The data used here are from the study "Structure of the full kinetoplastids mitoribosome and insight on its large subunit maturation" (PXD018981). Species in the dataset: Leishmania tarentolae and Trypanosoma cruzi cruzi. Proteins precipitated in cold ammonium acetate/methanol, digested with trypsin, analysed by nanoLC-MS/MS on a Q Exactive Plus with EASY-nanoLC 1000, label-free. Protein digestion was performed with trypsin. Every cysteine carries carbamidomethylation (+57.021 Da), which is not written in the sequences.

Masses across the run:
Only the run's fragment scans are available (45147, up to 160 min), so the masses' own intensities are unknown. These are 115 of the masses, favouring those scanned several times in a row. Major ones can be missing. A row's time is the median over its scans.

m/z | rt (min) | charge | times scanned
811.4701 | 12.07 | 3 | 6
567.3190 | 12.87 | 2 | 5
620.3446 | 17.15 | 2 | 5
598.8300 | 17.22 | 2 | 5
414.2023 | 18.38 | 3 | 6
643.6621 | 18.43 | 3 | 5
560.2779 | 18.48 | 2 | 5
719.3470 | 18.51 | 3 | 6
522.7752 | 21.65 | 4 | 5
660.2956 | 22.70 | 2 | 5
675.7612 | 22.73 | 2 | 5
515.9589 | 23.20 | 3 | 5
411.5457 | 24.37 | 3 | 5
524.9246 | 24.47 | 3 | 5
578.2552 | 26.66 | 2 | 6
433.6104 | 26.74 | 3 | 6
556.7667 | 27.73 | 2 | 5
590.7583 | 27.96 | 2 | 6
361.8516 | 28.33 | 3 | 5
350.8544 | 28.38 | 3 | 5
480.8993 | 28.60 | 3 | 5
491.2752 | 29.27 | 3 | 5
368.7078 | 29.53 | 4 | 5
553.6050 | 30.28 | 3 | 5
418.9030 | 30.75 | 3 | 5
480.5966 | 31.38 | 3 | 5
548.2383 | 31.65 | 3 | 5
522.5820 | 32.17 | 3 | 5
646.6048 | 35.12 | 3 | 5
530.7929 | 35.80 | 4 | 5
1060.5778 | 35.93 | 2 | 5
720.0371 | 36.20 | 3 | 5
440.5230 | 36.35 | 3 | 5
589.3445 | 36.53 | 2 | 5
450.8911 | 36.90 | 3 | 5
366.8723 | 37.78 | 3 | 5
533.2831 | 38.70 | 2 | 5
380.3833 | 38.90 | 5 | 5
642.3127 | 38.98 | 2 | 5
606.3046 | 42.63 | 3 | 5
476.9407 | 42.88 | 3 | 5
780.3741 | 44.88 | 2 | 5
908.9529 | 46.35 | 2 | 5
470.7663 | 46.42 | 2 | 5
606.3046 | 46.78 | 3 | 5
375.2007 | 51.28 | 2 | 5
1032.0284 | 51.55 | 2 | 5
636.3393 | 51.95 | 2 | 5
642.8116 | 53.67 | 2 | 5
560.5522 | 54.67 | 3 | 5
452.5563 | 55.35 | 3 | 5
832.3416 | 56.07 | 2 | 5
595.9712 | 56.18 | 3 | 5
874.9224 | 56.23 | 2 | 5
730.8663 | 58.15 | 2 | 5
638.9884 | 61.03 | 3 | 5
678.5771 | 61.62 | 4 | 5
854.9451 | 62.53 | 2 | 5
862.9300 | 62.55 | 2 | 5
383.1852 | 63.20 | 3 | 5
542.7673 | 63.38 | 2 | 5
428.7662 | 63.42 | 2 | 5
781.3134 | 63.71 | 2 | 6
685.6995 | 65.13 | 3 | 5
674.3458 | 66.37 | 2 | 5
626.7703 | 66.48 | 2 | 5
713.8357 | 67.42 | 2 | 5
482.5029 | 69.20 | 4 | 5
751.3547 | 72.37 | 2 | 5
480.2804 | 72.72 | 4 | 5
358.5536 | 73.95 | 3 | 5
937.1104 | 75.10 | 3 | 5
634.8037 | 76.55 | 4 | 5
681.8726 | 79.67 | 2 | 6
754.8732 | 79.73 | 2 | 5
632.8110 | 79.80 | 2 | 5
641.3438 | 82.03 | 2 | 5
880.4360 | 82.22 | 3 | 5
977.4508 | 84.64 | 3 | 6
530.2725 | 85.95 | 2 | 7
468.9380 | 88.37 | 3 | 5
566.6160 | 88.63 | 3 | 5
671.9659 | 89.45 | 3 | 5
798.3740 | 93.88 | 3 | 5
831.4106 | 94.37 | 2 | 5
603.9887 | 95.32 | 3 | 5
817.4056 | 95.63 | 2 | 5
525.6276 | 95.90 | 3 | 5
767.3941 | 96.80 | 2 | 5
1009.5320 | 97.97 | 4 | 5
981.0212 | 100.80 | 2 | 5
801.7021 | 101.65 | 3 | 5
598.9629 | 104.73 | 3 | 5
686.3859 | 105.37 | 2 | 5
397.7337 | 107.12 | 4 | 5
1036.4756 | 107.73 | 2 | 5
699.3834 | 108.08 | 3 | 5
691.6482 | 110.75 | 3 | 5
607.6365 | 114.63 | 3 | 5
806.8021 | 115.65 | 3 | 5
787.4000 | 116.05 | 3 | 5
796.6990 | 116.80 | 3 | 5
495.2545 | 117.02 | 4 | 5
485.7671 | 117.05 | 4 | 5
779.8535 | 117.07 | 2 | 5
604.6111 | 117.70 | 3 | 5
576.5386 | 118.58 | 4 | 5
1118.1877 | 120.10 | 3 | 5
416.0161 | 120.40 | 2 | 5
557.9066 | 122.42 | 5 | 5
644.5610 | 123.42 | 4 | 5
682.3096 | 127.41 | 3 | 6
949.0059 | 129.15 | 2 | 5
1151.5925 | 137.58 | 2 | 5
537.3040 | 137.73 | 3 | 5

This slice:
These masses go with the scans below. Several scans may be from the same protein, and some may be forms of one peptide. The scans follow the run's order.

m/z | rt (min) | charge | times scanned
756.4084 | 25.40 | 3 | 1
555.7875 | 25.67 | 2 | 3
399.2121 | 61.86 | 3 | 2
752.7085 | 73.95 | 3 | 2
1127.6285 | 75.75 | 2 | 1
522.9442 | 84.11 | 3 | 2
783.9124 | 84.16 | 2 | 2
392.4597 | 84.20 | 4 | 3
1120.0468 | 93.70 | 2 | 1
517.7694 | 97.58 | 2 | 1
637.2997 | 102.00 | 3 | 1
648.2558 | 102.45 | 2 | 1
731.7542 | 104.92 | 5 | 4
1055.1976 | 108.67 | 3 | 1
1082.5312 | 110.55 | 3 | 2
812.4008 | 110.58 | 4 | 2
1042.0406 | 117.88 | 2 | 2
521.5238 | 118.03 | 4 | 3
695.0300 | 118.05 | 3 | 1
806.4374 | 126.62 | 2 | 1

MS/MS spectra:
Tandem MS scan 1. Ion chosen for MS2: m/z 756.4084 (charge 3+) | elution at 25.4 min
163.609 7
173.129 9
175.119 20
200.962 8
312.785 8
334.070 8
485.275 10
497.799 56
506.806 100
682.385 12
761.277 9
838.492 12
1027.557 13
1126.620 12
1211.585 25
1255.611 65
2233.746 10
Interpretation: unidentified

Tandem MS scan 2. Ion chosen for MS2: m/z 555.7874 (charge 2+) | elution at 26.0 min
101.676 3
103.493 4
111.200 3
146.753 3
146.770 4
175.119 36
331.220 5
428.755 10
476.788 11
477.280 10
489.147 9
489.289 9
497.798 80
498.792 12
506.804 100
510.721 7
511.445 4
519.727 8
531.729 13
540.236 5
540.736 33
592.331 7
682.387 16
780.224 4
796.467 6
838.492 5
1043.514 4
Interpretation: unidentified

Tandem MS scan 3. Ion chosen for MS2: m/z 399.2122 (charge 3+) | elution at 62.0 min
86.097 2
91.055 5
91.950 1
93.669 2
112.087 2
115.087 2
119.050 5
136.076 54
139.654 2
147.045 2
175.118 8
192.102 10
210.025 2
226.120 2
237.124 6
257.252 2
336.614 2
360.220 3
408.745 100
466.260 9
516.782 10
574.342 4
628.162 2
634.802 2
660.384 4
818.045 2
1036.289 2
Interpretation: YTDPQFIRR (99%)
From: Putative ribosomal protein L13 (C3747_29g191, A0A2V2VUQ5, Trypanosoma cruzi)
Explained peaks: 175.118 y1 | 360.220 y5^2+ | 408.745 y6^2+ | 466.260 y7^2+ | 516.782 y8^2+ | 574.342 y4-NH3 | 237.124 a2 | 226.120 internal PQ | 86.097 immonium L/I | 112.087 immonium R-NH3 | 136.076 immonium Y

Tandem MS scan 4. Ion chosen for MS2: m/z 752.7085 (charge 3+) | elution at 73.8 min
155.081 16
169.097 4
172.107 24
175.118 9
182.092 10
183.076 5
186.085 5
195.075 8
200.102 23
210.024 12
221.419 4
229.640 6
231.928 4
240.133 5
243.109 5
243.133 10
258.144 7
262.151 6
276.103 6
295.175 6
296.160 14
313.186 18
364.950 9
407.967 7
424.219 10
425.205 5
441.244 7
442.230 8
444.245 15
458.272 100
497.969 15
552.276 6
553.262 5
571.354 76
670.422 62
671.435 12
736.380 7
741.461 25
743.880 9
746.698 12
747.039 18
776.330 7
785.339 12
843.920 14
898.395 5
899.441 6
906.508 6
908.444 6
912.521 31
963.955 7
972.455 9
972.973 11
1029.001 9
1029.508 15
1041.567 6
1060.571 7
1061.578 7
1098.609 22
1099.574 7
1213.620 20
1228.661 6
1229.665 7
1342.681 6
Interpretation: QALEQSEEKDGEGNAVLPVSR (99%)
From: Uncharacterized protein (ECC02_002801, A0A7J6YC81, Trypanosoma cruzi)
Explained peaks: 175.118 y1 | 262.151 y2 | 458.272 y4 | 229.640 y4^2+ | 571.354 y5 | 670.422 y6 | 741.461 y7 | 912.521 y9 | 1041.567 y10 | 1213.620 y12 | 843.920 y16^2+ | 972.455 y18^2+ | 1029.001 y19^2+ | 200.102 b2 | 313.186 b3 | 442.230 b4 | 441.244 y4-NH3 | 899.441 y17-NH3^2+ | 963.955 y18-NH3^2+ | 182.092 b2-H2O | 183.076 b2-NH3 | 295.175 b3-H2O | 296.160 b3-NH3 | 424.219 b4-H2O | 425.205 b4-NH3 | 552.276 b5-H2O | 553.262 b5-NH3 | 785.339 b15-NH3^2+ | 172.107 a2 | 746.698 precursor-H2O^3+ | 747.039 precursor-NH3^3+ | 186.085 internal NA | 240.133 internal EK-H2O | 243.109 internal GNA | 243.133 internal LE | 258.144 internal EK | 1029.508 y19^2+ M+1

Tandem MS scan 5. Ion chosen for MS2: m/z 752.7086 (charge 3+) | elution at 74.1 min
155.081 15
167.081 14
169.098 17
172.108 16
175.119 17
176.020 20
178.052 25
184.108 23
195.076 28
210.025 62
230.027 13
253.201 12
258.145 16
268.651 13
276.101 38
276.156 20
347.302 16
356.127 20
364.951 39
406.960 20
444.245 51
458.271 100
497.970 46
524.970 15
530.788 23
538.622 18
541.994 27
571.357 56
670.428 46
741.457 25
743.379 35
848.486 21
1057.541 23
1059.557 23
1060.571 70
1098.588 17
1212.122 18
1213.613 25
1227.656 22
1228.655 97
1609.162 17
Same precursor as scan 4 and at about the same time. The peaks in common include scan 4's y1, y4, y5, y6, y7 and y12.
Interpretation: QALEQSEEKDGEGNAVLPVSR (90%)
From: Uncharacterized protein (ECC02_002801, A0A7J6YC81, Trypanosoma cruzi)
Explained peaks: 175.119 y1 | 458.271 y4 | 571.357 y5 | 670.428 y6 | 741.457 y7 | 1098.588 y11 | 1213.613 y12 | 172.108 a2

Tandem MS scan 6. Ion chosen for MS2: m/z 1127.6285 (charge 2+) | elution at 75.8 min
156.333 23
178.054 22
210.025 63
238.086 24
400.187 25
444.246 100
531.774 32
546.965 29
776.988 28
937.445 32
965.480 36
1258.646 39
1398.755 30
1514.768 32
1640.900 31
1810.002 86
Interpretation: not identified

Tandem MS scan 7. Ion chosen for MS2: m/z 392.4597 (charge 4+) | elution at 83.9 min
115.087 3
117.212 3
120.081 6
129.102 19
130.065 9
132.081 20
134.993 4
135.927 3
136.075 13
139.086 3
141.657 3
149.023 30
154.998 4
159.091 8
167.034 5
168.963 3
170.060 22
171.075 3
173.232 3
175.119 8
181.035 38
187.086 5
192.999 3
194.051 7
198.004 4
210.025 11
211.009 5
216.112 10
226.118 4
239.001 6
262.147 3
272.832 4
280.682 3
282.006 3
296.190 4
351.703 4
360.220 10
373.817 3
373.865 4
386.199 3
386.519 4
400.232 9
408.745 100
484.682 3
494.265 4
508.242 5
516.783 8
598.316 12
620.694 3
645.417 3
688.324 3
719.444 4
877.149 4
Relative to scan 3, the neutral mass is about 371.19 Da heavier. Shared peaks include scan 3's y1, y5^2+, y6^2+ and y8^2+.
Interpretation: GWKYTDPQFIRR (99%)
From: Putative ribosomal protein L13 (C3747_29g191, A0A2V2VUQ5, Trypanosoma cruzi)
Explained peaks: 175.119 y1 | 296.190 y4^2+ | 360.220 y5^2+ | 408.745 y6^2+ | 272.832 y6^3+ | 516.783 y8^2+ | 598.316 y9^2+ | 351.703 y5-NH3^2+ | 400.232 y6-NH3^2+ | 216.112 a2 | 226.118 internal PQ | 508.242 internal KYTD | 120.081 immonium F | 136.075 immonium Y | 159.091 immonium W

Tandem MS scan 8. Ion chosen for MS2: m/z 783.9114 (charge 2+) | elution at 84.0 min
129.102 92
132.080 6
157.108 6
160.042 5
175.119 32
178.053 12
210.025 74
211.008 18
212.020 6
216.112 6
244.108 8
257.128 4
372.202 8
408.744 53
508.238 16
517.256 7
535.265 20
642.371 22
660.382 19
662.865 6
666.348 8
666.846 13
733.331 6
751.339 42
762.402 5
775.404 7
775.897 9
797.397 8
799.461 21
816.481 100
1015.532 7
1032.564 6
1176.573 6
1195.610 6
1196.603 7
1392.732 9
Interpretation: GWKYTDPQFIRR (90%)
From: Putative ribosomal protein L13 (C3747_29g191, A0A2V2VUQ5, Trypanosoma cruzi)
Explained peaks: 175.119 y1 | 816.481 y6 | 408.744 y6^2+ | 1032.564 y8 | 1195.610 y9 | 244.108 b2 | 372.202 b3 | 535.265 b4 | 751.339 b6 | 157.108 y1-H2O | 799.461 y6-NH3 | 1015.532 y8-NH3 | 517.256 b4-H2O | 733.331 b6-H2O | 216.112 a2 | 775.404 precursor-NH3^2+ | 508.238 internal KYTD | 642.371 internal PQFIR | 1196.603 y9 M+1

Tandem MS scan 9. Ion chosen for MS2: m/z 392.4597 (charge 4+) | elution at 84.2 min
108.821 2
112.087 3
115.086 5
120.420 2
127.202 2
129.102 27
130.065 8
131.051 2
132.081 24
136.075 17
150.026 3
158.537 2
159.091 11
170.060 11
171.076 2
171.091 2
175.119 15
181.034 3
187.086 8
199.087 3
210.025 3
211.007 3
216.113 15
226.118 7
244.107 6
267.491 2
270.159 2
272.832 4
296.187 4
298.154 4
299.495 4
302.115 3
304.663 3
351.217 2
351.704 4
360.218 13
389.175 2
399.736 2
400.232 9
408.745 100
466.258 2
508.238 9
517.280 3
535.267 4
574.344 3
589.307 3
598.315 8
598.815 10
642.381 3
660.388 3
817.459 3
The same precursor as scan 7 and at about the same time. Recurring here: that scan's y1, y4^2+, y5^2+, y6^2+, y6^3+ and y9^2+.
Interpretation: GWKYTDPQFIRR (99%)
From: Putative ribosomal protein L13 (C3747_29g191, A0A2V2VUQ5, Trypanosoma cruzi)
Explained peaks: 175.119 y1 | 296.187 y4^2+ | 360.218 y5^2+ | 408.745 y6^2+ | 272.832 y6^3+ | 466.258 y7^2+ | 598.315 y9^2+ | 244.107 b2 | 535.267 b4 | 574.344 y4-NH3 | 351.704 y5-NH3^2+ | 400.232 y6-NH3^2+ | 589.307 y9-H2O^2+ | 216.113 a2 | 226.118 internal PQ | 508.238 internal KYTD | 112.087 immonium R-NH3 | 136.075 immonium Y | 159.091 immonium W | 598.815 y9^2+ M+1

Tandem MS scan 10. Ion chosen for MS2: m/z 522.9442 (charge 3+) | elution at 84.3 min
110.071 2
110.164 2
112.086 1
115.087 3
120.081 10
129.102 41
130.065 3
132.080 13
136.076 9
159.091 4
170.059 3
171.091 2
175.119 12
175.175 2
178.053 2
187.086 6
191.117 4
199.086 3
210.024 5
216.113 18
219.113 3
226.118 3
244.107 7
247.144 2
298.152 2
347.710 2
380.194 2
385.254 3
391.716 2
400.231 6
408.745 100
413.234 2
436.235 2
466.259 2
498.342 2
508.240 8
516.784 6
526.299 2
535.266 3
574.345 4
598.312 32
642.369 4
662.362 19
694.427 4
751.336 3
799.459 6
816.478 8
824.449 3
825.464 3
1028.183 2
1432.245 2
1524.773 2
The same neutral mass as scan 7, in a different charge state and at about the same time. Shared peaks include that scan's y1, y6^2+, y8^2+ and y9^2+.
Interpretation: GWKYTDPQFIRR (99%)
From: Putative ribosomal protein L13 (C3747_29g191, A0A2V2VUQ5, Trypanosoma cruzi)
Explained peaks: 175.119 y1 | 816.478 y6 | 408.745 y6^2+ | 466.259 y7^2+ | 516.784 y8^2+ | 598.312 y9^2+ | 662.362 y10^2+ | 244.107 b2 | 535.266 b4 | 751.336 b6 | 574.345 y4-NH3 | 799.459 y6-NH3 | 400.231 y6-NH3^2+ | 216.113 a2 | 226.118 internal PQ | 508.240 internal KYTD | 642.369 internal PQFIR | 112.086 immonium R-NH3 | 120.081 immonium F | 136.076 immonium Y | 159.091 immonium W

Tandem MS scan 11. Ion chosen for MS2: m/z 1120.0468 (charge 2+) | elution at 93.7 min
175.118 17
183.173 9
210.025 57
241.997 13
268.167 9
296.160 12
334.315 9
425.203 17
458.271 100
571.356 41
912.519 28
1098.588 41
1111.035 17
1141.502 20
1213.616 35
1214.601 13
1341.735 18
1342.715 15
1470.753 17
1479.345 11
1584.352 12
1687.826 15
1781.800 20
Against scan 4, this peptide measures about 17.02 Da lighter. Recurring here: that scan's y1, y4, y5, y9 and y12. Moved by the same mass: that scan's b3 to 296.160, b4 to 425.203.
Interpretation: [Gln->pyro-Glu]-QALEQSEEKDGEGNAVLPVSR (99%)
From: Uncharacterized protein (ECC02_002801, A0A7J6YC81, Trypanosoma cruzi)
Explained peaks: 175.118 y1 | 458.271 y4 | 571.356 y5 | 912.519 y9 | 1098.588 y11 | 1213.616 y12 | 1470.753 y14 | 296.160 b3 | 425.203 b4 | 1141.502 b10 | 268.167 a3 | 1111.035 precursor-H2O^2+

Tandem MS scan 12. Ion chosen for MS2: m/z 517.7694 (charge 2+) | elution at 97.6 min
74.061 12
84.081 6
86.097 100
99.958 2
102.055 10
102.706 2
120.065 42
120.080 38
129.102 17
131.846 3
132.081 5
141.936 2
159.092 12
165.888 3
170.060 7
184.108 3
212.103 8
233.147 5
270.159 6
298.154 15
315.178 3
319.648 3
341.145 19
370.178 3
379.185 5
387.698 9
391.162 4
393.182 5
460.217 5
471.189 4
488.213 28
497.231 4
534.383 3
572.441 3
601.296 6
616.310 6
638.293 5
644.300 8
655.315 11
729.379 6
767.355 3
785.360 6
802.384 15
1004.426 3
Interpretation: WKPNEFIT (95%)
From: Putative ribosomal protein L13 (C3747_29g191, A0A2V2VUQ5, Trypanosoma cruzi)
Explained peaks: 120.065 y1 | 233.147 y2 | 315.178 b2 | 655.315 b5 | 802.384 b6 | 102.055 y1-H2O | 298.154 b2-NH3 | 638.293 b5-NH3 | 319.648 b5-NH3^2+ | 785.360 b6-NH3 | 393.182 b6-NH3^2+ | 184.108 internal PN-CO | 212.103 internal PN | 341.145 internal PNE | 488.213 internal PNEF | 601.296 internal PNEFI | 74.061 immonium T | 84.081 immonium K-NH3 | 86.097 immonium L/I | 120.080 immonium F | 159.092 immonium W

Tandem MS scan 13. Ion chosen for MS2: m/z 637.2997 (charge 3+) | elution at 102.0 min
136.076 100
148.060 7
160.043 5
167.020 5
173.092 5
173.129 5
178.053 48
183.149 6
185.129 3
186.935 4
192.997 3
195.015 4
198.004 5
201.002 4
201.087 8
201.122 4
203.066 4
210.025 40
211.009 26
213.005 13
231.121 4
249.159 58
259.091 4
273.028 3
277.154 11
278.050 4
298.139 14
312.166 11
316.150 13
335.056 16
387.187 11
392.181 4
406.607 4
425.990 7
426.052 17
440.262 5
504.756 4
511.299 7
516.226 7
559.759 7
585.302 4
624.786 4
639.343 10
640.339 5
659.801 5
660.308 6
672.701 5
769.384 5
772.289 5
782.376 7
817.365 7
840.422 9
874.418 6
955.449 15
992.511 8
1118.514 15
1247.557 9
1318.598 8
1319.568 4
Interpretation: YLDSLAEYDAEEAKHGV (99%)
From: Uncharacterized protein (ECC02_000424, A0A7J6YHR1, Trypanosoma cruzi)
Explained peaks: 312.166 y3 | 440.262 y4 | 511.299 y5 | 640.339 y6 | 769.384 y7 | 840.422 y8 | 1118.514 y10 | 559.759 y10^2+ | 1247.557 y11 | 1318.598 y12 | 659.801 y12^2+ | 817.365 y15^2+ | 277.154 b2 | 392.181 b3 | 955.449 b8 | 249.159 a2 | 173.092 internal AE-CO | 173.129 internal SL-CO | 185.129 internal LA | 201.087 internal AE | 201.122 internal SL | 203.066 internal DS | 259.091 internal EE | 298.139 internal LDS-H2O | 316.150 internal LDS | 387.187 internal DSLA | 136.076 immonium Y | 660.308 y12^2+ M+1

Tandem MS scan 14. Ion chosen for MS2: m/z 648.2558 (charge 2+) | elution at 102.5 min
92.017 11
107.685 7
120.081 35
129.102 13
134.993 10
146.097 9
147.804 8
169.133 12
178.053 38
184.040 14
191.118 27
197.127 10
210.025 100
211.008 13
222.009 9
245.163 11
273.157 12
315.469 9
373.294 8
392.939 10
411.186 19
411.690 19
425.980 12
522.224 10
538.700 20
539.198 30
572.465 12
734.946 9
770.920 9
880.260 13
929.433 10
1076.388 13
Interpretation: no confident match

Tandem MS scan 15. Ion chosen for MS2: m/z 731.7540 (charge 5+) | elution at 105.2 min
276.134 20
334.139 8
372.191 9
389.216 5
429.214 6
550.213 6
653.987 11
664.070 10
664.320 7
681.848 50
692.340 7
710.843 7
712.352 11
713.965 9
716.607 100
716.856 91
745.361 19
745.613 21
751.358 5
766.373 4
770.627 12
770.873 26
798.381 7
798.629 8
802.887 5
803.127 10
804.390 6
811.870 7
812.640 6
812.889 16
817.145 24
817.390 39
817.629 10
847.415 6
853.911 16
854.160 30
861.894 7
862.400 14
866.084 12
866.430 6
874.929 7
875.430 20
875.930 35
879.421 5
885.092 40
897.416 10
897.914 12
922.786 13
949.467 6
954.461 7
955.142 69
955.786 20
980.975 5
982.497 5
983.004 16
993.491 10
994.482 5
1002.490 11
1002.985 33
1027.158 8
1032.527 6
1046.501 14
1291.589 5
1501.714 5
Interpretation: unidentified

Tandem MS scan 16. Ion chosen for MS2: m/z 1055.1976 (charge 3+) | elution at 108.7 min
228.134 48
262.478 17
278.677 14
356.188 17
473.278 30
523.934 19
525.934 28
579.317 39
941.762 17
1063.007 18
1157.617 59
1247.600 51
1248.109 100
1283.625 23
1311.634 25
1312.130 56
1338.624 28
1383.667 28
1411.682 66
Interpretation: GVAIGAAGAPGDQLHMQTDVDPDTREVLTAR at M+2 (55%)
From: Uncharacterized protein (ECC02_002801, A0A7J6YC81, Trypanosoma cruzi), if the peptide is right
Explained peaks: 473.278 y8^2+ | 1157.617 y10 | 579.317 y10^2+ | 1247.600 y22^2+ | 1311.634 y24^2+ | 228.134 b3 | 1338.624 y25-NH3^2+ | 1248.109 y22^2+ M+1 | 1312.130 y24^2+ M+1

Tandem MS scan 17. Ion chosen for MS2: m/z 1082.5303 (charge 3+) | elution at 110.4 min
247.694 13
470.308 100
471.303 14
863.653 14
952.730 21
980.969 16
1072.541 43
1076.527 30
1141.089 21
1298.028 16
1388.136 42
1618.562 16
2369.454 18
Interpretation: AWLYEDSVHPHGEKNPRPLCWSDPVVR at M+1 (60%)
From: Putative ribosomal protein L13 (C3747_29g191, A0A2V2VUQ5, Trypanosoma cruzi), if the peptide is right
Explained peaks: 470.308 y4 | 1072.541 y18^2+ | 1141.089 y19^2+ | 1388.136 b23^2+ | 1076.527 precursor-NH3^3+

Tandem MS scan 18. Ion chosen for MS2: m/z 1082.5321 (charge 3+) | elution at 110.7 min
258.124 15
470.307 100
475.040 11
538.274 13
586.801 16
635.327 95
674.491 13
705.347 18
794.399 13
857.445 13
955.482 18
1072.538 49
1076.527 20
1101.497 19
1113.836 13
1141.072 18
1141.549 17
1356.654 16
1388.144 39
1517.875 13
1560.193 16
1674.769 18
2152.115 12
Interpretation: AWLYEDSVHPHGEKNPRPLCWSDPVVR at M+1 (60%)
From: Putative ribosomal protein L13 (C3747_29g191, A0A2V2VUQ5, Trypanosoma cruzi), if the peptide is right
Explained peaks: 470.307 y4 | 955.482 y16^2+ | 1072.538 y18^2+ | 1141.072 y19^2+ | 258.124 b2 | 1101.497 b9 | 1388.144 b23^2+ | 1076.527 precursor-NH3^3+

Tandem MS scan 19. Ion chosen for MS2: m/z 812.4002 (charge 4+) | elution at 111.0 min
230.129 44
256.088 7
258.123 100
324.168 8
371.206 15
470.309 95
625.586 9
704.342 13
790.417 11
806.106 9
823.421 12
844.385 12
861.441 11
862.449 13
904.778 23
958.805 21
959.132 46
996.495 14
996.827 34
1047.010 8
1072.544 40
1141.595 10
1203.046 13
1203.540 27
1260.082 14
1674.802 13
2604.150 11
Interpretation: AWLYEDSVHPHGEKNPRPLCWSDPVVR at M+2 (60%)
From: Putative ribosomal protein L13 (C3747_29g191, A0A2V2VUQ5, Trypanosoma cruzi), if the peptide is right
Explained peaks: 470.309 y4 | 862.449 y14^2+ | 1072.544 y18^2+ | 861.441 y22^3+ | 958.805 y24^3+ | 996.495 y25^3+ | 258.123 b2 | 371.206 b3 | 230.129 a2 | 324.168 internal SVH | 959.132 y24^3+ M+1 | 996.827 y25^3+ M+1

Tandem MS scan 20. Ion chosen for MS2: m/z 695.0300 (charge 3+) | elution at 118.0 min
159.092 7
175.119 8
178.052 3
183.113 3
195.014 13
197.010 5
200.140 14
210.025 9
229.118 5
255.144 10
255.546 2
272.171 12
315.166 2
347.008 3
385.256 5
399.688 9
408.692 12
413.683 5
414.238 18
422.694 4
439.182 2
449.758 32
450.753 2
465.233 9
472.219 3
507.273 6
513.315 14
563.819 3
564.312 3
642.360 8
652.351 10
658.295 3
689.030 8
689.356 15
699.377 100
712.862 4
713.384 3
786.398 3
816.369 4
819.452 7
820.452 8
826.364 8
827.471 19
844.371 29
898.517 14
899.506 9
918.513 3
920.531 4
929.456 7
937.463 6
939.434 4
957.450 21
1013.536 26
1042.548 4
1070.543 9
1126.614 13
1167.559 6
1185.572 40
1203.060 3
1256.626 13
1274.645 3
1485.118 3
Interpretation: EGERWWILDAKGEQLPR (99%)
From: Putative ribosomal protein L13 (C3747_29g191, A0A2V2VUQ5, Trypanosoma cruzi)
Explained peaks: 175.119 y1 | 272.171 y2 | 385.256 y3 | 513.315 y4 | 642.360 y5 | 699.377 y6 | 827.471 y7 | 414.238 y7^2+ | 898.517 y8 | 449.758 y8^2+ | 1013.536 y9 | 507.273 y9^2+ | 1126.614 y10 | 563.819 y10^2+ | 713.384 y12^2+ | 472.219 b4 | 658.295 b5 | 844.371 b6 | 422.694 b6^2+ | 957.450 b7 | 1070.543 b8 | 1185.572 b9 | 1256.626 b10 | 255.144 y2-NH3 | 826.364 b6-H2O | 413.683 b6-H2O^2+ | 939.434 b7-H2O | 1167.559 b9-H2O | 712.862 b12-NH3^2+ | 1042.548 a8 | 689.030 precursor-H2O^3+ | 689.356 precursor-NH3^3+ | 200.140 internal AK | 229.118 internal LD | 315.166 internal DAK | 159.092 immonium W

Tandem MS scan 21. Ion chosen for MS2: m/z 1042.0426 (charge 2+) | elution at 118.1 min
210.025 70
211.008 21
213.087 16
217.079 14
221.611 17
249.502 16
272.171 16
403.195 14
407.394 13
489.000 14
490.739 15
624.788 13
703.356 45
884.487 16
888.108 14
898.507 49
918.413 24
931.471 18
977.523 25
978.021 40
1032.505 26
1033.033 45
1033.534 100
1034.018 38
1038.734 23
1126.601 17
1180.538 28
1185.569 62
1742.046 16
Same neutral mass as scan 20, in a different charge state and at about the same time. The peaks in common include that scan's b9, y2 and y8.
Interpretation: EGERWWILDAKGEQLPR (90%)
From: Putative ribosomal protein L13 (C3747_29g191, A0A2V2VUQ5, Trypanosoma cruzi)
Explained peaks: 272.171 y2 | 898.507 y8 | 884.487 y14^2+ | 977.523 y16^2+ | 1185.569 b9 | 1033.033 precursor-H2O^2+ | 1033.534 precursor-NH3^2+ | 978.021 y16^2+ M+1

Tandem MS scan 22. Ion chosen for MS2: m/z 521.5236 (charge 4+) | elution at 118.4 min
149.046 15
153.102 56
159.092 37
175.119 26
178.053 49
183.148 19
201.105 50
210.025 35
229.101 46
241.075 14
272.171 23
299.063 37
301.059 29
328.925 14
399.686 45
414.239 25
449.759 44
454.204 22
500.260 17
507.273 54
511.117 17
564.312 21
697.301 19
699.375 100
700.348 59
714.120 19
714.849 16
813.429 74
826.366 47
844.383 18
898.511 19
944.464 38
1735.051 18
Same neutral mass as scan 20, in a different charge state and at about the same time. The peaks in common include that scan's b6, y1, y2, y6, y7^2+, y8, y8^2+ and y9^2+.
Interpretation: EGERWWILDAKGEQLPR (90%)
From: Putative ribosomal protein L13 (C3747_29g191, A0A2V2VUQ5, Trypanosoma cruzi)
Explained peaks: 175.119 y1 | 272.171 y2 | 699.375 y6 | 414.239 y7^2+ | 898.511 y8 | 449.759 y8^2+ | 507.273 y9^2+ | 844.383 b6 | 454.204 b4-H2O | 826.366 b6-H2O | 159.092 immonium W

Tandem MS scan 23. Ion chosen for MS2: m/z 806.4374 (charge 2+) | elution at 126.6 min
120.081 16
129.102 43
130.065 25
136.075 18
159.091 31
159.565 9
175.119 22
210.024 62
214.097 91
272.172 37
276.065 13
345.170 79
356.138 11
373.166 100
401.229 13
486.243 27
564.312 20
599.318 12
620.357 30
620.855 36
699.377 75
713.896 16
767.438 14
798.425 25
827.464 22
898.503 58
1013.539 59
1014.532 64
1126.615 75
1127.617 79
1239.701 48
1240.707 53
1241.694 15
Relative to scan 22, the neutral mass is about 471.21 Da lighter. The peaks in common include scan 22's y1, y2, y6 and y8.
Interpretation: WWILDAKGEQLPR (99%)
From: Putative ribosomal protein L13 (C3747_29g191, A0A2V2VUQ5, Trypanosoma cruzi)
Explained peaks: 175.119 y1 | 272.172 y2 | 699.377 y6 | 827.464 y7 | 898.503 y8 | 1013.539 y9 | 1126.615 y10 | 1239.701 y11 | 620.357 y11^2+ | 373.166 b2 | 486.243 b3 | 345.170 a2 | 159.091 immonium W | 620.855 y11^2+ M+1 | 1127.617 y10 M+1 | 1240.707 y11 M+1

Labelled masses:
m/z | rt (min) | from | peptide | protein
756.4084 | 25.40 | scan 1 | not assigned | -
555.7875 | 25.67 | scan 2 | not assigned | -
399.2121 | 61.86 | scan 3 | YTDPQFIRR | Putative ribosomal protein L13 (A0A2V2VUQ5)
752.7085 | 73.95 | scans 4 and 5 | QALEQSEEKDGEGNAVLPVSR | Uncharacterized protein (A0A7J6YC81)
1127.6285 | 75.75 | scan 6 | not assigned | -
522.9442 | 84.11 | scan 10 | GWKYTDPQFIRR | Putative ribosomal protein L13 (A0A2V2VUQ5)
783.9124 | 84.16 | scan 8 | GWKYTDPQFIRR | Putative ribosomal protein L13 (A0A2V2VUQ5)
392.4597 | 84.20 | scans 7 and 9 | GWKYTDPQFIRR | Putative ribosomal protein L13 (A0A2V2VUQ5)
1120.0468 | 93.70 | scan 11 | [Gln->pyro-Glu]-QALEQSEEKDGEGNAVLPVSR | Uncharacterized protein (A0A7J6YC81)
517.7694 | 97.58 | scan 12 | WKPNEFIT | Putative ribosomal protein L13 (A0A2V2VUQ5)
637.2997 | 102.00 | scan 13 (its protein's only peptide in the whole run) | YLDSLAEYDAEEAKHGV | Uncharacterized protein (A0A7J6YHR1) (rests on one peptide)
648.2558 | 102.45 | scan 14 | not assigned | -
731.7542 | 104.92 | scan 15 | not assigned | -
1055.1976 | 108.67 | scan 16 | GVAIGAAGAPGDQLHMQTDVDPDTREVLTAR at M+2 (uncertain) | Uncharacterized protein (A0A7J6YC81), if the peptide is right
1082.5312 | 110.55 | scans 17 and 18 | AWLYEDSVHPHGEKNPRPLCWSDPVVR at M+1 (uncertain) | Putative ribosomal protein L13 (A0A2V2VUQ5), if the peptide is right
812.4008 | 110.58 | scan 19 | AWLYEDSVHPHGEKNPRPLCWSDPVVR at M+2 (uncertain) | Putative ribosomal protein L13 (A0A2V2VUQ5), if the peptide is right
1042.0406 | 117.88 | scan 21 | EGERWWILDAKGEQLPR | Putative ribosomal protein L13 (A0A2V2VUQ5)
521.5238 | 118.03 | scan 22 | EGERWWILDAKGEQLPR | Putative ribosomal protein L13 (A0A2V2VUQ5)
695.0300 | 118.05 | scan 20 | EGERWWILDAKGEQLPR | Putative ribosomal protein L13 (A0A2V2VUQ5)
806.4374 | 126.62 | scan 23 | WWILDAKGEQLPR | Putative ribosomal protein L13 (A0A2V2VUQ5)

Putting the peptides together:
- Scans 3, 7, 8, 9, 10, 12, 20, 21, 22 and 23: 5 peptides of Putative ribosomal protein L13 (C3747_29g191, A0A2V2VUQ5, Trypanosoma cruzi). These scans cover residues 40-56 and 183-202 of its 202 residues. Scans 17, 18 and 19 may belong here too.